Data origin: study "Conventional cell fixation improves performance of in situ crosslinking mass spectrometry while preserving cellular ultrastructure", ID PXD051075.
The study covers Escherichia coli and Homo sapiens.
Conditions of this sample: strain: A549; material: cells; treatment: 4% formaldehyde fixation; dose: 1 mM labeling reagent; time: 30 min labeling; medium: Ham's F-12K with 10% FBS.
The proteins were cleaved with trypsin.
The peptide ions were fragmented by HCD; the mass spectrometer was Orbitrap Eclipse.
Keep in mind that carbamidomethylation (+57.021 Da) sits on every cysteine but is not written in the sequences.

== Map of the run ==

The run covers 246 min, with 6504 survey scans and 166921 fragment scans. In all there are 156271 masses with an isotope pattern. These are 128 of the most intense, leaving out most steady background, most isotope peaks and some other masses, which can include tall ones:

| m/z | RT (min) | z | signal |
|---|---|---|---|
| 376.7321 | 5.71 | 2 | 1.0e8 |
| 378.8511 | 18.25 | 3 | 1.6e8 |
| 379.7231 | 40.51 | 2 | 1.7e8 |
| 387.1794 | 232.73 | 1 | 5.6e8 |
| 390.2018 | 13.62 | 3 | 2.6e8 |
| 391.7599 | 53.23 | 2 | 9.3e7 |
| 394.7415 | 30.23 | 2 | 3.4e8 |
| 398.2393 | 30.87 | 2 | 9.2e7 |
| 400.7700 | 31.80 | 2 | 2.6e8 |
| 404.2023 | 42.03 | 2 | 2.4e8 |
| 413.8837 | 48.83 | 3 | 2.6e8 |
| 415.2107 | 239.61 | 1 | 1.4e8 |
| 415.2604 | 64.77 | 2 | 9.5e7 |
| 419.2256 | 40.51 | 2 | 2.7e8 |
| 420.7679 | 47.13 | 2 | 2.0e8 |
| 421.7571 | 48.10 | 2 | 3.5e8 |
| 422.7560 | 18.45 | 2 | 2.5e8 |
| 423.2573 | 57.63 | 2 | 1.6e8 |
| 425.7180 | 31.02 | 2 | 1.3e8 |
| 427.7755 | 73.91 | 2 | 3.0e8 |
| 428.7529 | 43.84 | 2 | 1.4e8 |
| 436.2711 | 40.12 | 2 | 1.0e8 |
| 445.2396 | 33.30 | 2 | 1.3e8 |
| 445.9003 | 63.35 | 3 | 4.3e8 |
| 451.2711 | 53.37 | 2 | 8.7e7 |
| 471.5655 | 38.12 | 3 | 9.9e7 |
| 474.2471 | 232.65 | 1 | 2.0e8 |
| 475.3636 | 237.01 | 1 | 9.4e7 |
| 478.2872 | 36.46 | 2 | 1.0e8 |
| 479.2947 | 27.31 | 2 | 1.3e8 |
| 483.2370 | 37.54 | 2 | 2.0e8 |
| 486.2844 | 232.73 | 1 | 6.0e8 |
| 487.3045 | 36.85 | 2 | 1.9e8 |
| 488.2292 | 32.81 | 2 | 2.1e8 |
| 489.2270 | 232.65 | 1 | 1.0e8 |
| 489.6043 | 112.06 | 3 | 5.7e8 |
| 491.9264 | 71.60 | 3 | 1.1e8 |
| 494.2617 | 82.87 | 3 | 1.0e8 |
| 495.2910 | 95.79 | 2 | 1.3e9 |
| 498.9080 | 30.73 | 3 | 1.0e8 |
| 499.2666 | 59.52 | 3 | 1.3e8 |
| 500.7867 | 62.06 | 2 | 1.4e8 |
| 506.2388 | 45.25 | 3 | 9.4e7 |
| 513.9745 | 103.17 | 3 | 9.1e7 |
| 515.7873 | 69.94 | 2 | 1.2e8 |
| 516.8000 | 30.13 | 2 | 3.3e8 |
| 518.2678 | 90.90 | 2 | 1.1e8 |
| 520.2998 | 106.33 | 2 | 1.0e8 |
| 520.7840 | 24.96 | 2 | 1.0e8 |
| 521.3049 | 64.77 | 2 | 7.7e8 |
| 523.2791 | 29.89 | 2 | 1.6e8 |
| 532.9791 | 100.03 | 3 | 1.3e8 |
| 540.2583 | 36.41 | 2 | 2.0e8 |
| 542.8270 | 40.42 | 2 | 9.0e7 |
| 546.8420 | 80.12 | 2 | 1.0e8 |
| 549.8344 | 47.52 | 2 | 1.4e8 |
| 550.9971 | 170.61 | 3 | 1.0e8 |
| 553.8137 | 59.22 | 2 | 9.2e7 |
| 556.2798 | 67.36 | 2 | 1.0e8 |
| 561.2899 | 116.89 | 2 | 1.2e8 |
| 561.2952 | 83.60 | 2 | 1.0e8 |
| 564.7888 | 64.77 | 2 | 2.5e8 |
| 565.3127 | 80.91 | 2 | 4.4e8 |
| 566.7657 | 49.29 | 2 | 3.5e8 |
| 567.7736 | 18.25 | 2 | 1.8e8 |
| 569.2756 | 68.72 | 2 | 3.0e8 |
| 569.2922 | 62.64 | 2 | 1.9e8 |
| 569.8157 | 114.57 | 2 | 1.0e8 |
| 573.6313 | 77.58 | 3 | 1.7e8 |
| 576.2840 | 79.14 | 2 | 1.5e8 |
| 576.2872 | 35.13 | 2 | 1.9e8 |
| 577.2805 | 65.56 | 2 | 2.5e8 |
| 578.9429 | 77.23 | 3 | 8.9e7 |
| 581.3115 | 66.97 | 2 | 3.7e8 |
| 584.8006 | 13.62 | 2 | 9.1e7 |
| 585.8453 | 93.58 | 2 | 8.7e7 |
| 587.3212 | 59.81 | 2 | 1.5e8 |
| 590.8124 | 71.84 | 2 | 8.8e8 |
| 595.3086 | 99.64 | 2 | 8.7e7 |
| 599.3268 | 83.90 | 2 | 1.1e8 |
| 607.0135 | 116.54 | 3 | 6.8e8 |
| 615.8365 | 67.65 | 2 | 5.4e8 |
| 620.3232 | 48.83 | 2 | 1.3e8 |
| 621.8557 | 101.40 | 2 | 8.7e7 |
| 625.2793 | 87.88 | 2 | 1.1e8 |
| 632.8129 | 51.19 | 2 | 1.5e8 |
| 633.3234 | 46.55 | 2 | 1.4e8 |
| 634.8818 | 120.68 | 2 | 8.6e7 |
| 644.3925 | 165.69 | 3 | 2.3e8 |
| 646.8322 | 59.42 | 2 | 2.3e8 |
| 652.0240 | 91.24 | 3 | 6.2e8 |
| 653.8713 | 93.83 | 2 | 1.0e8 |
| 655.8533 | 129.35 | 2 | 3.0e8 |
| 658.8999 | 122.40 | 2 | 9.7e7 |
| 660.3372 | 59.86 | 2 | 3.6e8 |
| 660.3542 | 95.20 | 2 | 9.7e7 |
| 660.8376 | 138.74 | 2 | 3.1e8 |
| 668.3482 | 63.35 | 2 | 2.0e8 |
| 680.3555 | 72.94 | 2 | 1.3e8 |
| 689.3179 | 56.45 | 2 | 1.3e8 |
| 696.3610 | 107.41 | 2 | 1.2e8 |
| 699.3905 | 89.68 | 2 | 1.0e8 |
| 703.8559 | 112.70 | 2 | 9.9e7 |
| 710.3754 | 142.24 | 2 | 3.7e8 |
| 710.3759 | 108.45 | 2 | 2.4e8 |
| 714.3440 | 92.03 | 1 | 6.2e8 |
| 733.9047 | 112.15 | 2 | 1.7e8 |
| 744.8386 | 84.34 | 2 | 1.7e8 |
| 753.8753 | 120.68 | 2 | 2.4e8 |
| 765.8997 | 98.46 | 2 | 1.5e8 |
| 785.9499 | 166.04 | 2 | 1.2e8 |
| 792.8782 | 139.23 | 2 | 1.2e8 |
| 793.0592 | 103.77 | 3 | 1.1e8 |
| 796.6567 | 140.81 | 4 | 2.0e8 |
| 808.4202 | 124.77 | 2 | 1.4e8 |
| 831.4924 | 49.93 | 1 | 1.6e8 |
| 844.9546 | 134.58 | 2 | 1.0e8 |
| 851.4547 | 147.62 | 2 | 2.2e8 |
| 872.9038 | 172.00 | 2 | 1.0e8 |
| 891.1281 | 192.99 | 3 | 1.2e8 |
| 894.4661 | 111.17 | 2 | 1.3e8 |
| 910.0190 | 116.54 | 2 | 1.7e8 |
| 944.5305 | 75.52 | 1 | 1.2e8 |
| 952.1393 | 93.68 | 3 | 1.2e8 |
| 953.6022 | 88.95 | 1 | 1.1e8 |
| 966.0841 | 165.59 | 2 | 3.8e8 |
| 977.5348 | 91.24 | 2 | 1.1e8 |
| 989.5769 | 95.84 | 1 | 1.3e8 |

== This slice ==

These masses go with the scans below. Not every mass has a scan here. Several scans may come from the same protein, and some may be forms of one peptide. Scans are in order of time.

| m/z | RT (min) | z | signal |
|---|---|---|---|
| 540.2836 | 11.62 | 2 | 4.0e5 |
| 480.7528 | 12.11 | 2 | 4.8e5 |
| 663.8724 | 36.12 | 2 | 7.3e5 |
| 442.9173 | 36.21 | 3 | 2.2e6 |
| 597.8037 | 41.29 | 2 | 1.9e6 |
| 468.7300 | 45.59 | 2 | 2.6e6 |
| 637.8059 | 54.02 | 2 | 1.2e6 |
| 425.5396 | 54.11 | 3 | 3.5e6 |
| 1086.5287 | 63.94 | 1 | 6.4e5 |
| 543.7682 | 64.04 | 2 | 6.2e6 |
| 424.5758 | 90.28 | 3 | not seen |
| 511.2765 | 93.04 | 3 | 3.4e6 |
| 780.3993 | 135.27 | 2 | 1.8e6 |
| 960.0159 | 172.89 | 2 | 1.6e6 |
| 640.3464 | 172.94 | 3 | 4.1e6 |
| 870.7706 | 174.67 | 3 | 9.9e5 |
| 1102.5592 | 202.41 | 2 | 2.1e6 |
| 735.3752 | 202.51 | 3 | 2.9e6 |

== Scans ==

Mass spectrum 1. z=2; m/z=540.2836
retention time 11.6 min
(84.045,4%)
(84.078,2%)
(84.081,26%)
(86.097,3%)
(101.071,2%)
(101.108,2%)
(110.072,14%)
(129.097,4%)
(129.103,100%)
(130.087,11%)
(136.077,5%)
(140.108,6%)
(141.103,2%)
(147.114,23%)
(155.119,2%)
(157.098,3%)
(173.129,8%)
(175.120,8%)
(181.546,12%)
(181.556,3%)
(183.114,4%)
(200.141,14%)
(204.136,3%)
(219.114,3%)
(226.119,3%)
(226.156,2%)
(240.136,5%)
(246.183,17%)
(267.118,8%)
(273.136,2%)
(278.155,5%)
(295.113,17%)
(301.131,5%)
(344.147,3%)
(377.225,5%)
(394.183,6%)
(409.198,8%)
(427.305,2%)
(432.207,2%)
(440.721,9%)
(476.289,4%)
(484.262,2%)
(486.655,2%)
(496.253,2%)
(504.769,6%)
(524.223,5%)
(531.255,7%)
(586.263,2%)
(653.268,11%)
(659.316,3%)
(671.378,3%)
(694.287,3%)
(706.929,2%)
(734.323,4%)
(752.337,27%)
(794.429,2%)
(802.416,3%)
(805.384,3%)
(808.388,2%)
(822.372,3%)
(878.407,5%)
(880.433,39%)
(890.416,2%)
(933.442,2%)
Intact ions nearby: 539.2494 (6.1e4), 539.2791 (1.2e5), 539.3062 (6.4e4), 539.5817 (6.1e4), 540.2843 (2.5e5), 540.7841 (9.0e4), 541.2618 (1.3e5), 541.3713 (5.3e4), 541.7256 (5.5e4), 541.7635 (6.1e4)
What each peak is:
| m/z | ion |
|---|---|
| 147.114 | y(1)+ +K |
| 278.155 | y(2)+ +M |
| 409.198 | y(3)+ +M |
| 524.223 | y(4)+ +D |
| 653.268 | y(5)+ +E |
| 752.337 | y(6)+ +V |
| 880.433 | y(7)+ +K |
| 440.721 | y(7)++ |
| 504.769 | y(8)++ +K |
| 200.141 | b(2)+ +AK |
| 427.305 | b(4)+ +KV |
| 671.378 | b(6)+ +ED |
| 802.416 | b(7)+ +M |
| 129.103 | y(1)-H2O+ |
| 130.087 | y(1)-NH3+ |
| 734.323 | y(6)-H2O+ |
| 432.207 | y(7)-NH3++ |
| 496.253 | y(8)-NH3++ |
| 183.114 | b(2)-NH3+ |
| 344.147 | internal VED |
| 84.045 | imm(E-H2O) |
| 84.081 | imm(K-NH3) |
| 101.108 | imm(K) |
Peptide call: AKKVEDMMK
Reliability: very strong, 99%

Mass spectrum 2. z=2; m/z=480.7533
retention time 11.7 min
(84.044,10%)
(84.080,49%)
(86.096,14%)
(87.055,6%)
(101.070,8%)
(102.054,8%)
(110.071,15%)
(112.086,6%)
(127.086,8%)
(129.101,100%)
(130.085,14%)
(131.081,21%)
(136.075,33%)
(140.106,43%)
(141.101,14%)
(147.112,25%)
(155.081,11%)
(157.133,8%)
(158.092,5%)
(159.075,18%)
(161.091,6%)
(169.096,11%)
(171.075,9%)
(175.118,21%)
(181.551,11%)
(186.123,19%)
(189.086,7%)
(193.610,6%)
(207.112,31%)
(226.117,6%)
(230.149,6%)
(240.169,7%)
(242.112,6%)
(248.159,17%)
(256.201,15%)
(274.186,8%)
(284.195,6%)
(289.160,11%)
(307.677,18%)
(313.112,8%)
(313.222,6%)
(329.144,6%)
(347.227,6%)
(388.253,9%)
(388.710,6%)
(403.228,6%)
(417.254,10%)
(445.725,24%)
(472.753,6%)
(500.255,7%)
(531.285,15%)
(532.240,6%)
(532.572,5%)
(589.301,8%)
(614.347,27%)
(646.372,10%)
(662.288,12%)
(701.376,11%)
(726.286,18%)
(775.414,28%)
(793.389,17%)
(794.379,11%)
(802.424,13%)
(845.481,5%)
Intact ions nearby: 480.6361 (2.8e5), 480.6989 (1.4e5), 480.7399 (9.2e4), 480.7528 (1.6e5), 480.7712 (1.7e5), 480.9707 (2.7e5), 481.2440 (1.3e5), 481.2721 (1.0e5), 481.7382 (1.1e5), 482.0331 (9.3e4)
What each peak is:
| m/z | ion |
|---|---|
| 147.112 | y(1)+ +K |
| 388.253 | y(3)+ +GK[Propionyl] |
| 614.347 | y(5)+ +PE |
| 307.677 | y(5)++ |
| 701.376 | y(6)+ +S |
| 802.424 | y(7)+ +T |
| 159.075 | b(2)+ +SA |
| 129.101 | y(1)-H2O+ |
| 130.085 | y(1)-NH3+ |
| 313.222 | y(2)-H2O+ |
| 242.112 | b(3)-H2O+ |
| 329.144 | b(4)-H2O+ |
| 131.081 | a(2)+ |
| 84.044 | imm(E-H2O) |
| 84.080 | imm(K-NH3) |
| 102.054 | imm(E) |
Peptide call: SATSPEGK[Propionyl]K
Reliability: strong, 90%

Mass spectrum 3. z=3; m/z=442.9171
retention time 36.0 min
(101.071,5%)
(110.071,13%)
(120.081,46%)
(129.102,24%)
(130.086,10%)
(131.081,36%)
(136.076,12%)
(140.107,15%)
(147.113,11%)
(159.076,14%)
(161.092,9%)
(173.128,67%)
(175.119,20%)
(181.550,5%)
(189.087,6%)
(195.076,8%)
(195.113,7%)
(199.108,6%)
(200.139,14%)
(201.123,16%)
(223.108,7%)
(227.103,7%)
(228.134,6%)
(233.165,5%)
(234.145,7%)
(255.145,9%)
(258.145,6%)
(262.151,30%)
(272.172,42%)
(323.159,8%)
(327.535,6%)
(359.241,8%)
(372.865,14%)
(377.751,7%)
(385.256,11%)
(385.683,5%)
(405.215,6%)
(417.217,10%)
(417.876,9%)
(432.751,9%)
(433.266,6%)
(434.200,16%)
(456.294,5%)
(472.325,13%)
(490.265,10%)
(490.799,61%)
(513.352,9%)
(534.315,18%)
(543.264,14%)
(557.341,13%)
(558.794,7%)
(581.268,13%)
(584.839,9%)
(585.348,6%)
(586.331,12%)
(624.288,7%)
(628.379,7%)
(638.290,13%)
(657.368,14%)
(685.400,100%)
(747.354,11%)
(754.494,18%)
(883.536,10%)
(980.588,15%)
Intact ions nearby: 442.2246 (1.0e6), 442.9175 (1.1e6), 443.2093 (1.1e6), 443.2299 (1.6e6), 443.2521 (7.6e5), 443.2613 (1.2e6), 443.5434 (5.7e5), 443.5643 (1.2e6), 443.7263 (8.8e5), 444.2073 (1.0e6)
Against scan 2, this peptide measures about 366.24 Da heavier. Recurring here: scan 2's b(2)+. Moved by the same mass, divided by the ion's charge: that scan's y(1)+ to 513.352 (y(4)+ here), y(3)+ to 754.494 (y(6)+ here), y(5)+ to 980.588 (y(8)+ here), y(5)++ to 490.799 (y(8)++ here).
What each peak is:
| m/z | ion |
|---|---|
| 175.119 | y(1)+ +R |
| 272.172 | y(2)+ +P |
| 385.256 | y(3)+ +L |
| 513.352 | y(4)+ +K |
| 754.494 | y(6)+ +GK[Propionyl] |
| 377.751 | y(6)++ |
| 883.536 | y(7)+ +E |
| 980.588 | y(8)+ +P |
| 490.799 | y(8)++ |
| 534.315 | y(9)++ +S |
| 584.839 | y(10)++ +T |
| 159.076 | b(2)+ +SA |
| 255.145 | y(2)-NH3+ |
| 433.266 | y(7)-H2O++ |
| 131.081 | a(2)+ |
Peptide call: SATSPEGK[Propionyl]KLPR
Reliability: strong, 85%
Competing matches: other (very weak, 15%)

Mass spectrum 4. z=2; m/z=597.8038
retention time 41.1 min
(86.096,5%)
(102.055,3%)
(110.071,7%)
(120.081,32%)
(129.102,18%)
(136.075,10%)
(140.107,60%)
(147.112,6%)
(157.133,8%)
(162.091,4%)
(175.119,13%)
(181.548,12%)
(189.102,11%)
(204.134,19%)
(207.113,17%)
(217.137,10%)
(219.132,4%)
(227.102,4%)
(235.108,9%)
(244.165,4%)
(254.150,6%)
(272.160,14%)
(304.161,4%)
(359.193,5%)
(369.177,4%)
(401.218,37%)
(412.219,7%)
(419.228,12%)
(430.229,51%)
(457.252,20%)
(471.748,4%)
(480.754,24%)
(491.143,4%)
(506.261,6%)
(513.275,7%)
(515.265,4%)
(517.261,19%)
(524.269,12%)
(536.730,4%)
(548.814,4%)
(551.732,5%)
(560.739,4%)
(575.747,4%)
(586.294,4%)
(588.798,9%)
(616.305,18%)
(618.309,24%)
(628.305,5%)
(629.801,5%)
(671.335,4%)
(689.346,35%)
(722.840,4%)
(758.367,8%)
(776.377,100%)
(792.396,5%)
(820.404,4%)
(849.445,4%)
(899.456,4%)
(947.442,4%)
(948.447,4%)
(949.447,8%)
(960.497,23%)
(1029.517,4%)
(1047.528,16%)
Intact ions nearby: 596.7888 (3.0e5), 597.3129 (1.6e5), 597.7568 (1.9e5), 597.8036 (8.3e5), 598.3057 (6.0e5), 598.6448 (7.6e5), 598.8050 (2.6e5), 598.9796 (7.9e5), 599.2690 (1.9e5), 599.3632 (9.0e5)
What each peak is:
| m/z | ion |
|---|---|
| 147.112 | y(1)+ +K |
| 204.134 | y(2)+ +G |
| 430.229 | y(4)+ +PE |
| 517.261 | y(5)+ +S |
| 618.309 | y(6)+ +T |
| 689.346 | y(7)+ +A |
| 776.377 | y(8)+ +S |
| 960.497 | y(9)+ +K[Propionyl] |
| 480.754 | y(9)++ |
| 1047.528 | y(10)+ +S |
| 524.269 | y(10)++ |
| 235.108 | b(2)+ +FS |
| 419.228 | b(3)+ +K[Propionyl] |
| 506.261 | b(4)+ +S |
| 129.102 | y(1)-H2O+ |
| 412.219 | y(4)-H2O+ |
| 671.335 | y(7)-H2O+ |
| 758.367 | y(8)-H2O+ |
| 471.748 | y(9)-H2O++ |
| 1029.517 | y(10)-H2O+ |
| 515.265 | y(10)-H2O++ |
| 401.218 | b(3)-H2O+ |
| 207.113 | a(2)+ |
| 588.798 | precursor-H2O++ |
| 227.102 | internal PE |
| 244.165 | internal SK[Propionyl]-CO |
| 254.150 | internal SK[Propionyl]-H2O |
| 272.160 | internal SK[Propionyl] |
| 359.193 | internal SK[Propionyl]S |
| 102.055 | imm(E) |
| 120.081 | imm(F) |
Peptide call: FSK[Propionyl]SATSPEGK
Reliability: strong, 90%

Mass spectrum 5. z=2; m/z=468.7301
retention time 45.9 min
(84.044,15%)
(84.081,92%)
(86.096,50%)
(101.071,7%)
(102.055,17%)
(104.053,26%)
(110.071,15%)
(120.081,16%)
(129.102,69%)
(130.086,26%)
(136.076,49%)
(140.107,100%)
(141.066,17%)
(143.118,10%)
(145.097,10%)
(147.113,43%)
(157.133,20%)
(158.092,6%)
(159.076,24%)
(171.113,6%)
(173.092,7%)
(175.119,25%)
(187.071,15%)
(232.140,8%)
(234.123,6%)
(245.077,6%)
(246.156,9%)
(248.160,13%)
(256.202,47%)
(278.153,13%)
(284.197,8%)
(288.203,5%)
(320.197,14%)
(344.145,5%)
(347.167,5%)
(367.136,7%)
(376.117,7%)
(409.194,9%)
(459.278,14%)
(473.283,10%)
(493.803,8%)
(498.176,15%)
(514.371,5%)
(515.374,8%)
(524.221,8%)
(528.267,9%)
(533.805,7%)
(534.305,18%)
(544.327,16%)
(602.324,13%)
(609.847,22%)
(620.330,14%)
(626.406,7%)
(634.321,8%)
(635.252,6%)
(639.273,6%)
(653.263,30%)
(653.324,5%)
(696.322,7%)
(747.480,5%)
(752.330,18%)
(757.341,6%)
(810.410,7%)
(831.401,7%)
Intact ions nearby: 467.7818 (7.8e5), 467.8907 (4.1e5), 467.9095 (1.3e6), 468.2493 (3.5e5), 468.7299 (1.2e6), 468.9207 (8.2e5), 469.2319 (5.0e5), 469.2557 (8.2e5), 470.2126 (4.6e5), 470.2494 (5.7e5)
Relative to scan 1, this peptide measures about 143.11 Da lighter. The peaks in common include that scan's y(1)+, y(2)+, y(3)+, y(4)+, y(5)+ and y(6)+. Moved by the same mass: that scan's b(4)+ to 284.197 (b(2)+ here), b(6)+ to 528.267 (b(4)+ here).
What each peak is:
| m/z | ion |
|---|---|
| 147.113 | y(1)+ +K |
| 278.153 | y(2)+ +M |
| 409.194 | y(3)+ +M |
| 524.221 | y(4)+ +D |
| 653.263 | y(5)+ +E |
| 752.330 | y(6)+ +V |
| 284.197 | b(2)+ +K[Propionyl]V |
| 528.267 | b(4)+ +ED |
| 129.102 | y(1)-H2O+ |
| 130.086 | y(1)-NH3+ |
| 635.252 | y(5)-H2O+ |
| 157.133 | a(1)+ |
| 256.202 | a(2)+ |
| 344.145 | internal VED |
| 376.117 | internal EDM |
| 84.044 | imm(E-H2O) |
| 84.081 | imm(K-NH3) |
| 102.055 | imm(E) |
| 104.053 | imm(M) |
Peptide call: K[Propionyl]VEDMMK
Reliability: strong, 85%
Competing matches: other (very weak, 15%)

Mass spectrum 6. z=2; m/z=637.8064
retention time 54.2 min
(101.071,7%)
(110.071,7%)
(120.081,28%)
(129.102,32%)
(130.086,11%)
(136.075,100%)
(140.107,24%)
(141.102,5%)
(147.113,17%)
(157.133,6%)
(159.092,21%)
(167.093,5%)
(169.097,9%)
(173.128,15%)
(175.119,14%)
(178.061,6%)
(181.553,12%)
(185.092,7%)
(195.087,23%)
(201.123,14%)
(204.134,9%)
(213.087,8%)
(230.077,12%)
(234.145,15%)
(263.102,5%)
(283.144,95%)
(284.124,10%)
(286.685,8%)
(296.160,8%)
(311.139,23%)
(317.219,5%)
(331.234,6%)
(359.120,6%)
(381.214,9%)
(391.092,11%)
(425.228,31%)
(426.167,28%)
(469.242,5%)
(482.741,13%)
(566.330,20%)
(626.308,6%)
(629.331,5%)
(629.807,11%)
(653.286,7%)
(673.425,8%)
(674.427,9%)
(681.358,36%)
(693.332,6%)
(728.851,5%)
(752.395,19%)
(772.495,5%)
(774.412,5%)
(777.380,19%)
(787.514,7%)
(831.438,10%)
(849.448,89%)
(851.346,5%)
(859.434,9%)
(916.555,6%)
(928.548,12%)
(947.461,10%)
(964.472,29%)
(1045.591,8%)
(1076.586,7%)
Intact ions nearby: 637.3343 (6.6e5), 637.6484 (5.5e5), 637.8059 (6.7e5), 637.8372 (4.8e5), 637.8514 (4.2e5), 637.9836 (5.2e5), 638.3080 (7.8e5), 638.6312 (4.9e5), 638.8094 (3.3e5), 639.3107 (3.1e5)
What each peak is:
| m/z | ion |
|---|---|
| 147.113 | y(1)+ +K |
| 234.145 | y(2)+ +S |
| 381.214 | y(3)+ +F |
| 566.330 | y(5)+ +GK |
| 681.358 | y(6)+ +N[Deamidated] |
| 752.395 | y(7)+ +A |
| 849.448 | y(8)+ +P |
| 425.228 | y(8)++ |
| 964.472 | y(9)+ +D |
| 482.741 | y(9)++ |
| 311.139 | b(2)+ +YF |
| 426.167 | b(3)+ +D |
| 129.102 | y(1)-H2O+ |
| 130.086 | y(1)-NH3+ |
| 831.438 | y(8)-H2O+ |
| 283.144 | a(2)+ |
| 141.102 | internal PA-CO |
| 169.097 | internal PA |
| 185.092 | internal DP-CO |
| 213.087 | internal DP |
| 263.102 | internal FD |
| 284.124 | internal DPA |
| 469.242 | internal PAN[Deamidated]GK |
| 120.081 | imm(F) |
| 136.075 | imm(Y) |
Peptide call: YFDPAN[Deamidated]GKFSK
Reliability: very strong, 99%

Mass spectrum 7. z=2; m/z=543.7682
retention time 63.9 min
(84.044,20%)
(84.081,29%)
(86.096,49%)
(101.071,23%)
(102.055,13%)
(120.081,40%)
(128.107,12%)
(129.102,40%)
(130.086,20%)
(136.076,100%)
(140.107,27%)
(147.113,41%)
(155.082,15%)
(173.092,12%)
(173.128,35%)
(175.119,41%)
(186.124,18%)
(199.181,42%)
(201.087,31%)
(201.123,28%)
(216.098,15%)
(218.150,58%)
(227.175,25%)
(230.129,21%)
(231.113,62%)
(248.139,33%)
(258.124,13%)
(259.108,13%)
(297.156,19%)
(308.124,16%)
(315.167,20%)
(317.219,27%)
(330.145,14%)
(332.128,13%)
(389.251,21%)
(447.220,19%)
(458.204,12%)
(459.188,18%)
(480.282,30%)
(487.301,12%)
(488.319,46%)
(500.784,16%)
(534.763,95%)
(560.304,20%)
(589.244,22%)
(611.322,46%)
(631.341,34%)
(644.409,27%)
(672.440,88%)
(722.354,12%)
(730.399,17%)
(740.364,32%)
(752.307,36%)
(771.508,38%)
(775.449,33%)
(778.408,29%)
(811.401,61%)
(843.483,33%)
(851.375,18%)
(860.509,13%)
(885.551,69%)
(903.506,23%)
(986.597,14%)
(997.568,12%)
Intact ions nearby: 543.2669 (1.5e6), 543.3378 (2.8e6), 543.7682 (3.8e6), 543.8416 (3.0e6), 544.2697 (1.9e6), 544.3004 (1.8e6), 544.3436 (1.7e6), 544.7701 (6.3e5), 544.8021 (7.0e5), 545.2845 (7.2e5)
What each peak is:
| m/z | ion |
|---|---|
| 147.113 | y(1)+ +K |
| 218.150 | y(2)+ +A |
| 317.219 | y(3)+ +V |
| 480.282 | y(4)+ +Y |
| 611.322 | y(5)+ +M |
| 740.364 | y(6)+ +E |
| 811.401 | y(7)+ +A |
| 129.102 | y(1)-H2O+ |
| 130.086 | y(1)-NH3+ |
| 201.123 | y(2)-NH3+ |
| 722.354 | y(6)-H2O+ |
| 258.124 | b(2)-H2O+ |
| 259.108 | b(2)-NH3+ |
| 330.145 | b(3)-NH3+ |
| 458.204 | b(4)-H2O+ |
| 459.188 | b(4)-NH3+ |
| 589.244 | b(5)-H2O+ |
| 752.307 | b(6)-H2O+ |
| 851.375 | b(7)-H2O+ |
| 101.071 | a(1)+ |
| 248.139 | a(2)+ |
| 534.763 | precursor-H2O++ |
| 173.092 | internal AE-CO |
| 201.087 | internal AE |
| 332.128 | internal AEM |
| 84.044 | imm(E-H2O) |
| 84.081 | imm(K-NH3) |
| 102.055 | imm(E) |
| 120.081 | imm(F) |
| 136.076 | imm(Y) |
Peptide call: QFAEMYVAK
Reliability: very strong, 99%
Probable second peptide in the scan: SGYFALGNEK, 2+, precursor 543.27. Ions: b(3)+ 308.124, y(4)+ 447.220, y(5)+ 560.304, y(6)+ 631.341, y(7)+ 778.408

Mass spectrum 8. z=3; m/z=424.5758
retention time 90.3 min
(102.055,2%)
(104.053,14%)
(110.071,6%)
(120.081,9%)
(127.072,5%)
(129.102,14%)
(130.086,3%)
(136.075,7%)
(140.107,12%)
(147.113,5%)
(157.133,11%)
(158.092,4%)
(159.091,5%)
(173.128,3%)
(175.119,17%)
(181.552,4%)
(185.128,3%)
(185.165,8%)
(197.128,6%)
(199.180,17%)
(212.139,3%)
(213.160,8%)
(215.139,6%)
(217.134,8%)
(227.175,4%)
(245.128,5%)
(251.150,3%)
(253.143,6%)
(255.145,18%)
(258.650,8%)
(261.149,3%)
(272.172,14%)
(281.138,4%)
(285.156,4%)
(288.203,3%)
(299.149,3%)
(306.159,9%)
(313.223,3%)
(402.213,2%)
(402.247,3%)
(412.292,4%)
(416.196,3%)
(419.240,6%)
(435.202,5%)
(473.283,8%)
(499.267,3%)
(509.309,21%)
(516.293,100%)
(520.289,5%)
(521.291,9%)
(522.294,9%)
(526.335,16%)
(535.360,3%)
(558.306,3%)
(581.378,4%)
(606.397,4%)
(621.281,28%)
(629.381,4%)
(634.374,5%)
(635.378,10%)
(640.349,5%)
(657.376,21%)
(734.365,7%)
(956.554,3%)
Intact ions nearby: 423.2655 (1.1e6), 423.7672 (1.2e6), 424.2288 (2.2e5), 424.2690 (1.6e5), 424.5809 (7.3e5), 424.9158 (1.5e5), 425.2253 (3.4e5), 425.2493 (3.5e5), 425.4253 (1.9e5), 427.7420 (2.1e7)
What each peak is:
| m/z | ion |
|---|---|
| 175.119 | y(1)+ +R |
| 288.203 | y(2)+ +I |
| 402.247 | y(3)+ +N |
| 473.283 | y(4)+ +A |
| 956.554 | y(7)+ +DK[Propionyl]K[Propionyl] |
| 185.128 | b(2)+ +AI |
| 158.092 | y(1)-NH3+ |
| 157.133 | a(2)+ |
| 104.053 | imm(M) |
Peptide call: AIMDK[Propionyl]K[Propionyl]ANIR
Reliability: weak, 40%
Competing matches: other (weak, 60%)

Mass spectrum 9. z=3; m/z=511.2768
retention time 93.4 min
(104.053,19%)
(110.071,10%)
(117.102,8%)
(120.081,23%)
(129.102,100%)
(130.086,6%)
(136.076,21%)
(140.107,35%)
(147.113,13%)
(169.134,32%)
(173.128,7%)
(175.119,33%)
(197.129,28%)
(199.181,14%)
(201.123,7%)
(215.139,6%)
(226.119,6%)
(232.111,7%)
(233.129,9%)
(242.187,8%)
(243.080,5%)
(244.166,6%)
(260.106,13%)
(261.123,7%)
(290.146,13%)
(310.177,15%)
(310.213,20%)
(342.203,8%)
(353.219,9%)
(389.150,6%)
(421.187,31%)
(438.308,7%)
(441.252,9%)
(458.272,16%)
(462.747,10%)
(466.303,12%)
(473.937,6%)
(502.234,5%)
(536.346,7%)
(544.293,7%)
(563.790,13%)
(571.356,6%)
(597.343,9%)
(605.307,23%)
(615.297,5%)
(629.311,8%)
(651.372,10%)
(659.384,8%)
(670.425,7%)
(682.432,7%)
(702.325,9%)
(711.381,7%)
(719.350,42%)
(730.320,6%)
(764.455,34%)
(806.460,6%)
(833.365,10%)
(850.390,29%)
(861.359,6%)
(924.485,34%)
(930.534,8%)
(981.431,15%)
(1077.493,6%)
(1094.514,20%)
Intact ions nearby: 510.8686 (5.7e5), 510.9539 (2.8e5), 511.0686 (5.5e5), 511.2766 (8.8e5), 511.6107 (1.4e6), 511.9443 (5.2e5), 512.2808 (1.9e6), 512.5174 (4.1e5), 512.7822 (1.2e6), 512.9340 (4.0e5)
What each peak is:
| m/z | ion |
|---|---|
| 175.119 | y(1)+ +R |
| 290.146 | y(2)+ +D |
| 421.187 | y(3)+ +M |
| 605.307 | y(4)+ +K[Propionyl] |
| 719.350 | y(5)+ +N |
| 850.390 | y(6)+ +M |
| 981.431 | y(7)+ +M |
| 1094.514 | y(8)+ +L |
| 242.187 | b(2)+ +IK |
| 438.308 | b(4)+ +PV |
| 682.432 | b(6)+ +LM |
| 702.325 | y(5)-NH3+ |
| 833.365 | y(6)-NH3+ |
| 1077.493 | y(8)-NH3+ |
| 310.213 | internal PVL |
| 441.252 | internal PVLM |
| 104.053 | imm(M) |
Peptide call: IKPVLMMNK[Propionyl]MDR
Reliability: strong, 90%

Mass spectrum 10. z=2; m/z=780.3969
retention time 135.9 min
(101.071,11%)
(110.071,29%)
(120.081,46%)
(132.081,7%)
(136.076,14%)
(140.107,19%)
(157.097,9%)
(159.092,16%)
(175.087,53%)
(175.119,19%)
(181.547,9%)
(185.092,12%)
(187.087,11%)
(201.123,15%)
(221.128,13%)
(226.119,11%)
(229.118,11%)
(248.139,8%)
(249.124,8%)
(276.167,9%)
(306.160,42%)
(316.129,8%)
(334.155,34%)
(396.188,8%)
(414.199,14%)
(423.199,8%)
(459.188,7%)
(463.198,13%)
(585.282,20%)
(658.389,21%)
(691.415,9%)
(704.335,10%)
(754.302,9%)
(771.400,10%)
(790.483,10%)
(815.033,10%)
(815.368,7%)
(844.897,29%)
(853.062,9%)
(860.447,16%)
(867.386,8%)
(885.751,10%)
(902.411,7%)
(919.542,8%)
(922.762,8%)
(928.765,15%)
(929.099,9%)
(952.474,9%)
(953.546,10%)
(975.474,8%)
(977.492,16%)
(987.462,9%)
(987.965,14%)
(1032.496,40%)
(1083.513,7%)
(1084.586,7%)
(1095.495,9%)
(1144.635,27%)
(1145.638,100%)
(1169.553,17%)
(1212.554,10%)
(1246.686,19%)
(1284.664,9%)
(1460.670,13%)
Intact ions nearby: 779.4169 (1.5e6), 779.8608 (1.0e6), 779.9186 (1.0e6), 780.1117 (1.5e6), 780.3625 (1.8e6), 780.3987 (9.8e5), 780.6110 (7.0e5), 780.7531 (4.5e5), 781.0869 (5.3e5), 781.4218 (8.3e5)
What each peak is:
| m/z | ion |
|---|---|
| 691.415 | y(6)+ |
| 790.483 | y(7)+ +V |
| 953.546 | y(8)+ +Y |
| 1084.586 | y(9)+ +M |
| 1284.664 | y(11)+ +AE |
| 201.123 | y(2)-NH3+ |
| 459.188 | b(4)-NH3+ |
| 101.071 | a(1)+ |
| 248.139 | a(2)+ |
| 771.400 | precursor-H2O++ |
| 120.081 | imm(F) |
| 136.076 | imm(Y) |
Peptide call: QFAEMYVAK[Propionyl]FAAK
Reliability: very weak, 30%
Competing matches: QFAEMYVAKFAAK[Propionyl] (very weak, 10%); other (weak, 60%)

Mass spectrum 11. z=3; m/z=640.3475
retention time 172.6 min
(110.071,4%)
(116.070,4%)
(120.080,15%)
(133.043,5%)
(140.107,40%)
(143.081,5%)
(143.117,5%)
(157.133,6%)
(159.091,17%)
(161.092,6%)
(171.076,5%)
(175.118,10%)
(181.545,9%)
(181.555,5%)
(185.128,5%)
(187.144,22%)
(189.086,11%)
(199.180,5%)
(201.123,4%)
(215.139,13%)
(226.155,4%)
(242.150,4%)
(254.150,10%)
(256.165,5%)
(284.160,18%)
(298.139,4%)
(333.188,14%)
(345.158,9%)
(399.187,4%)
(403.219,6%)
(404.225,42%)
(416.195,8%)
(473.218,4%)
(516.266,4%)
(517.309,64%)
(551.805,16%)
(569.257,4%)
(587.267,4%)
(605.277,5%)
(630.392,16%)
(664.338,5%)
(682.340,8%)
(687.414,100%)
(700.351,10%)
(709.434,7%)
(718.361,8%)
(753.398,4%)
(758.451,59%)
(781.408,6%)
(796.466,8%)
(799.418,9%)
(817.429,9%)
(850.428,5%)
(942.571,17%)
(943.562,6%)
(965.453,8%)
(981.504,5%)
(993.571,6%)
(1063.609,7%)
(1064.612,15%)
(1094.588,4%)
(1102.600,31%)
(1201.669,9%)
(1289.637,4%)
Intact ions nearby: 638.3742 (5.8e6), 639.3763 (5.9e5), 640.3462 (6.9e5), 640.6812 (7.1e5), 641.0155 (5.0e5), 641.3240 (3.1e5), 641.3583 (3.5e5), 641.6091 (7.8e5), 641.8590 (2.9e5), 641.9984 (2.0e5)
What each peak is:
| m/z | ion |
|---|---|
| 175.118 | y(1)+ +R |
| 333.188 | y(3)+ +SA |
| 404.225 | y(4)+ +A |
| 517.309 | y(5)+ +I |
| 630.392 | y(6)+ +I |
| 687.414 | y(7)+ +G |
| 758.451 | y(8)+ +A |
| 942.571 | y(9)+ +K[Propionyl] |
| 1102.600 | y(10)+ +C |
| 551.805 | y(10)++ |
| 1201.669 | y(11)+ +V |
| 189.086 | b(2)+ +ST |
| 403.219 | b(4)+ +LT |
| 605.277 | b(6)+ +DS |
| 718.361 | b(7)+ +L |
| 817.429 | b(8)+ +V |
| 1289.637 | b(12)+ |
| 171.076 | b(2)-H2O+ |
| 284.160 | b(3)-H2O+ |
| 587.267 | b(6)-H2O+ |
| 700.351 | b(7)-H2O+ |
| 799.418 | b(8)-H2O+ |
| 161.092 | a(2)+ |
| 157.133 | internal IA-CO |
| 185.128 | internal IA |
| 187.144 | internal TL-CO |
| 201.123 | internal SL |
| 215.139 | internal TL |
| 242.150 | internal AGI |
| 256.165 | internal K[Propionyl]A |
| 345.158 | internal CK[Propionyl] |
| 416.195 | internal CK[Propionyl]A |
| 473.218 | internal CK[Propionyl]AG |
| 133.043 | imm(C(cam)) |
Peptide call: STLTDSLVCK[Propionyl]AGIIASAR
Reliability: strong, 90%

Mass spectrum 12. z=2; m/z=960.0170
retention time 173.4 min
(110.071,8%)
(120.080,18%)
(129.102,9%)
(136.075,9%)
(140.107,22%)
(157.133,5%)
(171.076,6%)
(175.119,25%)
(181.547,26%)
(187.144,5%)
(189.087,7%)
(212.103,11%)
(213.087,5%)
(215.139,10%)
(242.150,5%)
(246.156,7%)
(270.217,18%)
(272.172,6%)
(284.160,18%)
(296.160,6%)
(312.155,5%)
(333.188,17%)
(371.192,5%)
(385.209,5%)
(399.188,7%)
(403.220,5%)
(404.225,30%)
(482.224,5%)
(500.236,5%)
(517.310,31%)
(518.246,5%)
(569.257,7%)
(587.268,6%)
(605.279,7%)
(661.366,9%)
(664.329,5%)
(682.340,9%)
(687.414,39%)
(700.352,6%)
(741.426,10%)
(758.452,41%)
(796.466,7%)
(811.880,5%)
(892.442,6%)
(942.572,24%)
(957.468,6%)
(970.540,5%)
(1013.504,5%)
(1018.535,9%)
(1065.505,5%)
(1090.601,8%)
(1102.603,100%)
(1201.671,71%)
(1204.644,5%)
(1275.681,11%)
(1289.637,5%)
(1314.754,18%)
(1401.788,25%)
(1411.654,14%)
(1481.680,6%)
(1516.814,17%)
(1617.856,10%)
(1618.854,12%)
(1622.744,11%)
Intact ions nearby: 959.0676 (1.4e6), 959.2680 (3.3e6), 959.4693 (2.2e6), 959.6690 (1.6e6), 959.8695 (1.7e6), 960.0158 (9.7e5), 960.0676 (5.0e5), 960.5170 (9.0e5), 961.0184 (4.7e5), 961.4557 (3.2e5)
The same neutral mass as scan 11, at another charge. Recurring here: that scan's y(3)+, y(4)+, y(5)+, y(7)+, y(8)+, y(9)+, y(10)+ and y(11)+.
What each peak is:
| m/z | ion |
|---|---|
| 175.119 | y(1)+ +R |
| 246.156 | y(2)+ +A |
| 333.188 | y(3)+ +S |
| 404.225 | y(4)+ +A |
| 517.310 | y(5)+ +I |
| 687.414 | y(7)+ +GI |
| 758.452 | y(8)+ +A |
| 942.572 | y(9)+ +K[Propionyl] |
| 1102.603 | y(10)+ +C |
| 1201.671 | y(11)+ +V |
| 1314.754 | y(12)+ +L |
| 1401.788 | y(13)+ +S |
| 1516.814 | y(14)+ +D |
| 1617.856 | y(15)+ +T |
| 189.087 | b(2)+ +ST |
| 403.220 | b(4)+ +LT |
| 518.246 | b(5)+ +D |
| 605.279 | b(6)+ +S |
| 1289.637 | b(12)+ |
| 741.426 | y(8)-NH3+ |
| 171.076 | b(2)-H2O+ |
| 284.160 | b(3)-H2O+ |
| 385.209 | b(4)-H2O+ |
| 500.236 | b(5)-H2O+ |
| 587.268 | b(6)-H2O+ |
| 700.352 | b(7)-H2O+ |
| 187.144 | internal TL-CO |
| 215.139 | internal TL |
| 242.150 | internal AGI |
| 1618.854 | y(15)+ M+1 |
Peptide call: STLTDSLVCK[Propionyl]AGIIASAR
Reliability: strong, 90%

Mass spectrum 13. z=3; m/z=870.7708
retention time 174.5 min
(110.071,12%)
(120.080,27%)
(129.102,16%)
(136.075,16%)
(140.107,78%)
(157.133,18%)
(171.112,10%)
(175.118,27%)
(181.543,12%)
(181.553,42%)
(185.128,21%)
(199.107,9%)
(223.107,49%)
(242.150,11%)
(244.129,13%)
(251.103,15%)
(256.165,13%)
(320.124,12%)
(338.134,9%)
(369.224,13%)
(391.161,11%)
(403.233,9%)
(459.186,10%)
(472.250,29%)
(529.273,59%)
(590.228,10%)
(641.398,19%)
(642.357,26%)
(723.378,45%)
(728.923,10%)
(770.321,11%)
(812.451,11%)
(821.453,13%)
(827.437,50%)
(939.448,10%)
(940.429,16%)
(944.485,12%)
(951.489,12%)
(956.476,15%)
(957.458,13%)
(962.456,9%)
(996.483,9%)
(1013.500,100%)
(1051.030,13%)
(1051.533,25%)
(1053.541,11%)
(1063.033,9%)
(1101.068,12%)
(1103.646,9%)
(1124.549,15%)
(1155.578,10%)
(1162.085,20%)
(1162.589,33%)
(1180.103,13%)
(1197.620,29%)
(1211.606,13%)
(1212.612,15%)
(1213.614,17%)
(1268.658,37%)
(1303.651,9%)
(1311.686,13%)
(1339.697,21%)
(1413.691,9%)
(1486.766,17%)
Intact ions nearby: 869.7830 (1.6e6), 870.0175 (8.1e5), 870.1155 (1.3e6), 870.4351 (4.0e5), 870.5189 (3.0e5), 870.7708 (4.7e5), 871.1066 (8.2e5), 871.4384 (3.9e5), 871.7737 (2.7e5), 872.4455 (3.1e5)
What each peak is:
| m/z | ion |
|---|---|
| 175.118 | y(1)+ +R |
| 472.250 | y(4)+ +PAE |
| 529.273 | y(5)+ +G |
| 642.357 | y(6)+ +L |
| 827.437 | y(8)+ +GQ |
| 956.476 | y(9)+ +E |
| 1013.500 | y(10)+ +G |
| 1197.620 | y(11)+ +K[Propionyl] |
| 1268.658 | y(12)+ +A |
| 1339.697 | y(13)+ +A |
| 1486.766 | y(14)+ +F |
| 770.321 | b(6)+ |
| 940.429 | b(8)+ +VA |
| 1124.549 | b(9)+ +K[Propionyl] |
| 1413.691 | b(12)+ +FAA |
| 939.448 | y(9)-NH3+ |
| 996.483 | y(10)-NH3+ |
| 459.186 | b(4)-NH3+ |
| 590.228 | b(5)-NH3+ |
| 171.112 | internal VA |
| 242.150 | internal K[Propionyl]G |
| 256.165 | internal AK[Propionyl] |
| 403.233 | internal AK[Propionyl]F |
| 120.080 | imm(F) |
| 136.075 | imm(Y) |
Peptide call: QFAEMYVAK[Propionyl]FAAK[Propionyl]GEGQLGPAER
Reliability: strong, 90%

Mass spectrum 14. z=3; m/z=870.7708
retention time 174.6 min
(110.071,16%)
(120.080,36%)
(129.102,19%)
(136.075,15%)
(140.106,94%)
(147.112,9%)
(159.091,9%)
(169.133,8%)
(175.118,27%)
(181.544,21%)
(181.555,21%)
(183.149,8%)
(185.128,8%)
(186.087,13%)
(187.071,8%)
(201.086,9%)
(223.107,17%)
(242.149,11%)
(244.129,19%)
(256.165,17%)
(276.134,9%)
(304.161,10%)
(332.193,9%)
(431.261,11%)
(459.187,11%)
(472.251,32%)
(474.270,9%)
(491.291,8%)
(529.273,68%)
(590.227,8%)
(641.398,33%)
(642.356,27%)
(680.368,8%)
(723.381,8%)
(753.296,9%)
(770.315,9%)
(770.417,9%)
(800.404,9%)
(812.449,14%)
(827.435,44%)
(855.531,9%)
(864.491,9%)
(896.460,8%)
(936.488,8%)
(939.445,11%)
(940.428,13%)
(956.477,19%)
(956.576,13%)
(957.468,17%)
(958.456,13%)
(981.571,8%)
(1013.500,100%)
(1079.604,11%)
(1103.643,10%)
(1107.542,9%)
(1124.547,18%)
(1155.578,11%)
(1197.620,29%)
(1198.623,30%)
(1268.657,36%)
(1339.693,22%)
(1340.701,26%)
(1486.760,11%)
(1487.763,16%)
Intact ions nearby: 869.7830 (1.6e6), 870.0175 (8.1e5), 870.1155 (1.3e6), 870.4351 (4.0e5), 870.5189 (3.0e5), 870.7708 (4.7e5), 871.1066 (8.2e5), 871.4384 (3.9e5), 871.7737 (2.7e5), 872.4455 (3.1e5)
Same precursor as scan 13 and at about the same time. Shared peaks include scan 13's y(6)+, y(8)+, y(9)+, y(10)+, y(11)+, y(12)+, y(13)+ and y(14)+.
What each peak is:
| m/z | ion |
|---|---|
| 175.118 | y(1)+ +R |
| 304.161 | y(2)+ +E |
| 472.251 | y(4)+ +PA |
| 529.273 | y(5)+ +G |
| 642.356 | y(6)+ +L |
| 770.417 | y(7)+ +Q |
| 827.435 | y(8)+ +G |
| 956.477 | y(9)+ +E |
| 1013.500 | y(10)+ +G |
| 1197.620 | y(11)+ +K[Propionyl] |
| 1268.657 | y(12)+ +A |
| 1339.693 | y(13)+ +A |
| 1486.760 | y(14)+ +F |
| 276.134 | b(2)+ +QF |
| 770.315 | b(6)+ |
| 940.428 | b(8)+ +VA |
| 1124.547 | b(9)+ +K[Propionyl] |
| 939.445 | y(9)-NH3+ |
| 459.187 | b(4)-NH3+ |
| 590.227 | b(5)-NH3+ |
| 753.296 | b(6)-NH3+ |
| 186.087 | internal GQ |
| 187.071 | internal GE |
| 201.086 | internal AE |
| 242.149 | internal K[Propionyl]G |
| 256.165 | internal AK[Propionyl] |
| 332.193 | internal K[Propionyl]F |
| 474.270 | internal AK[Propionyl]FA |
| 120.080 | imm(F) |
| 136.075 | imm(Y) |
| 1198.623 | y(11)+ M+1 |
| 1340.701 | y(13)+ M+1 |
| 1487.763 | y(14)+ M+1 |
Peptide call: QFAEMYVAK[Propionyl]FAAK[Propionyl]GEGQLGPAER
Reliability: strong, 90%

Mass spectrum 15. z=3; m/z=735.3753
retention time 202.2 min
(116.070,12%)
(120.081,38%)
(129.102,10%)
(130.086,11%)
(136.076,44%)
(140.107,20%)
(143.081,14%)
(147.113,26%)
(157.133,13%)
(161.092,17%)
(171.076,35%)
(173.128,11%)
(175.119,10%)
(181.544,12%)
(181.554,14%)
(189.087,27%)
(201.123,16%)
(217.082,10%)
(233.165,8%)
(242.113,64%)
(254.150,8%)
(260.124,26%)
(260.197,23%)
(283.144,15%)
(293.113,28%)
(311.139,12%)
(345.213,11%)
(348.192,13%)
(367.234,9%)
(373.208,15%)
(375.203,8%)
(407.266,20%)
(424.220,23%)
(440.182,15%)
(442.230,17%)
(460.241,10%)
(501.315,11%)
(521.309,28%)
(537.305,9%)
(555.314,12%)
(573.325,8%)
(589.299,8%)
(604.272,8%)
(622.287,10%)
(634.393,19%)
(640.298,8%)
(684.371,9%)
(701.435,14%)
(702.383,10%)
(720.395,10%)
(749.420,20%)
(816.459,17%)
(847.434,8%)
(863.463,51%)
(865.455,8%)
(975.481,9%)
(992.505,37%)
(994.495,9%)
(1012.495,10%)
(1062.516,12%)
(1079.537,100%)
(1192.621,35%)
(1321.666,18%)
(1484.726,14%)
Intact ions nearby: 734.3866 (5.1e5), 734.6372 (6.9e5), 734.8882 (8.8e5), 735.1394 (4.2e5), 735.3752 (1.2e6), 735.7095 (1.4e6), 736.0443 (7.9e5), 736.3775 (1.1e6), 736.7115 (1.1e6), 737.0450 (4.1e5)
What each peak is:
| m/z | ion |
|---|---|
| 147.113 | y(1)+ +K |
| 260.197 | y(2)+ +I |
| 407.266 | y(3)+ +F |
| 521.309 | y(4)+ +N |
| 634.393 | y(5)+ +L |
| 749.420 | y(6)+ +D |
| 863.463 | y(7)+ +N |
| 992.505 | y(8)+ +E |
| 1079.537 | y(9)+ +S |
| 1192.621 | y(10)+ +L |
| 1321.666 | y(11)+ +E |
| 1484.726 | y(12)+ +Y |
| 189.087 | b(2)+ +ST |
| 260.124 | b(3)+ +A |
| 373.208 | b(4)+ +I |
| 460.241 | b(5)+ +S |
| 573.325 | b(6)+ +L |
| 720.395 | b(7)+ +F |
| 1012.495 | b(9)+ +YE |
| 129.102 | y(1)-H2O+ |
| 130.086 | y(1)-NH3+ |
| 975.481 | y(8)-NH3+ |
| 1062.516 | y(9)-NH3+ |
| 171.076 | b(2)-H2O+ |
| 242.113 | b(3)-H2O+ |
| 442.230 | b(5)-H2O+ |
| 555.314 | b(6)-H2O+ |
| 702.383 | b(7)-H2O+ |
| 994.495 | b(9)-H2O+ |
| 161.092 | a(2)+ |
| 345.213 | a(4)+ |
| 173.128 | internal IS-CO |
| 201.123 | internal IS |
| 217.082 | internal SE |
| 283.144 | internal FY-CO |
| 293.113 | internal YE |
| 311.139 | internal FY |
| 348.192 | internal SLF |
| 375.203 | internal LNF |
| 424.220 | internal LFY |
| 440.182 | internal FYE |
| 120.081 | imm(F) |
| 136.076 | imm(Y) |
Peptide call: STAISLFYELSENDLNFIK
Reliability: very strong, 99%

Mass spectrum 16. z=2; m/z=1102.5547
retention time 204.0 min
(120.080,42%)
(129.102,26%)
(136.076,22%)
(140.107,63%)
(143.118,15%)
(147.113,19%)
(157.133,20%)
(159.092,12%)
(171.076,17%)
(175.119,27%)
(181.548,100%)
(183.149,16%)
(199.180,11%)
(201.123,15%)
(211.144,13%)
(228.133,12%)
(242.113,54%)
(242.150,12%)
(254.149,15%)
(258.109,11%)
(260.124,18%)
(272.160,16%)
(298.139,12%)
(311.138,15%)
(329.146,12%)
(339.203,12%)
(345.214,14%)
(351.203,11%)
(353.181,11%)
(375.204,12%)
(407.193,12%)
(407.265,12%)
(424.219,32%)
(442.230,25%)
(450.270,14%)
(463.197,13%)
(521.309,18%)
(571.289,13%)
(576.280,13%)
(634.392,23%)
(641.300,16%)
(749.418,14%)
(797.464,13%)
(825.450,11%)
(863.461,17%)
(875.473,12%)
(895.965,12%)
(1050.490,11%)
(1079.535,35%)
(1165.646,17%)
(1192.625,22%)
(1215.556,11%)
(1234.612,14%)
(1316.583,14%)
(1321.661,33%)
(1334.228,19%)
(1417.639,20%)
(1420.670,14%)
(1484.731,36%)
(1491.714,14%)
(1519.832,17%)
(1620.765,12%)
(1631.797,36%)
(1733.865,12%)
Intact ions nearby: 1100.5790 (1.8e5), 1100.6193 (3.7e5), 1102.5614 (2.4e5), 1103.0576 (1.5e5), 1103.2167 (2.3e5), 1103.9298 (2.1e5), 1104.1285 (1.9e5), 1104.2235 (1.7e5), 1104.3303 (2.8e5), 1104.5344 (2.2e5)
Same neutral mass as scan 15, at another charge, but 2 min later. Shared peaks include that scan's y(4)+, y(5)+, y(6)+, y(7)+, y(9)+, y(10)+, y(11)+ and y(12)+.
What each peak is:
| m/z | ion |
|---|---|
| 147.113 | y(1)+ +K |
| 407.265 | y(3)+ +FI |
| 521.309 | y(4)+ +N |
| 634.392 | y(5)+ +L |
| 749.418 | y(6)+ +D |
| 863.461 | y(7)+ +N |
| 1079.535 | y(9)+ +SE |
| 1192.625 | y(10)+ +L |
| 1321.661 | y(11)+ +E |
| 1484.731 | y(12)+ +Y |
| 1631.797 | y(13)+ +F |
| 260.124 | b(3)+ +STA |
| 129.102 | y(1)-H2O+ |
| 171.076 | b(2)-H2O+ |
| 242.113 | b(3)-H2O+ |
| 442.230 | b(5)-H2O+ |
| 254.149 | internal AIS-H2O |
| 272.160 | internal AIS |
| 375.204 | internal LNF |
| 120.080 | imm(F) |
| 136.076 | imm(Y) |
Peptide call: STAISLFYELSENDLNFIK
Reliability: very strong, 99%

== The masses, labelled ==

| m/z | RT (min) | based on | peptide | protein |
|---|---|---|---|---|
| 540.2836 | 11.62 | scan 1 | AKKVEDMMK | EEF2 |
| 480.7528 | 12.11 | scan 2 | SATSPEGK[Propionyl]K | EEF2 |
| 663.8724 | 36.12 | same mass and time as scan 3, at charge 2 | SATSPEGK[Propionyl]KLPR | EEF2 |
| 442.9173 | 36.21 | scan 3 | SATSPEGK[Propionyl]KLPR | EEF2 |
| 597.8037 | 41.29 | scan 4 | FSK[Propionyl]SATSPEGK | EEF2 |
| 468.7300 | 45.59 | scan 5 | K[Propionyl]VEDMMK | EEF2 |
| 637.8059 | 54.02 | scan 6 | YFDPAN[Deamidated]GKFSK | EEF2 |
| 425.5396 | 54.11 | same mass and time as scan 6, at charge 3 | YFDPAN[Deamidated]GKFSK | EEF2 |
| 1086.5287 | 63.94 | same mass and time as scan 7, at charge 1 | QFAEMYVAK | EEF2 |
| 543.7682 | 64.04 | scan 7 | QFAEMYVAK | EEF2 |
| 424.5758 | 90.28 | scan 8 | AIMDK[Propionyl]K[Propionyl]ANIR (only a guess) | EEF2, if the peptide is right |
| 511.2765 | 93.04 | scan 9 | IKPVLMMNK[Propionyl]MDR | EEF2 |
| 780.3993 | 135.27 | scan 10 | QFAEMYVAK[Propionyl]FAAK (only a guess) | EEF2, if the peptide is right |
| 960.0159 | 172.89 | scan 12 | STLTDSLVCK[Propionyl]AGIIASAR | EEF2 |
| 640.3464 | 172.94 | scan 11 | STLTDSLVCK[Propionyl]AGIIASAR | EEF2 |
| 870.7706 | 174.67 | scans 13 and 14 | QFAEMYVAK[Propionyl]FAAK[Propionyl]GEGQLGPAER | EEF2 |
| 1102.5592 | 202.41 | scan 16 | STAISLFYELSENDLNFIK | EEF2 |
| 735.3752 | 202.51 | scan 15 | STAISLFYELSENDLNFIK | EEF2 |

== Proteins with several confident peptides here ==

- Scans 1, 2, 3, 4, 5, 6, 7, 9, 11, 12, 13, 14, 15 and 16: 11 peptides of Elongation factor 2 (EEF2, P13639). These scans cover residues 33-50, 72-90, 151-162, 227-258 and 265-287 of its 858 residues. Scans 8 and 10 may belong here too.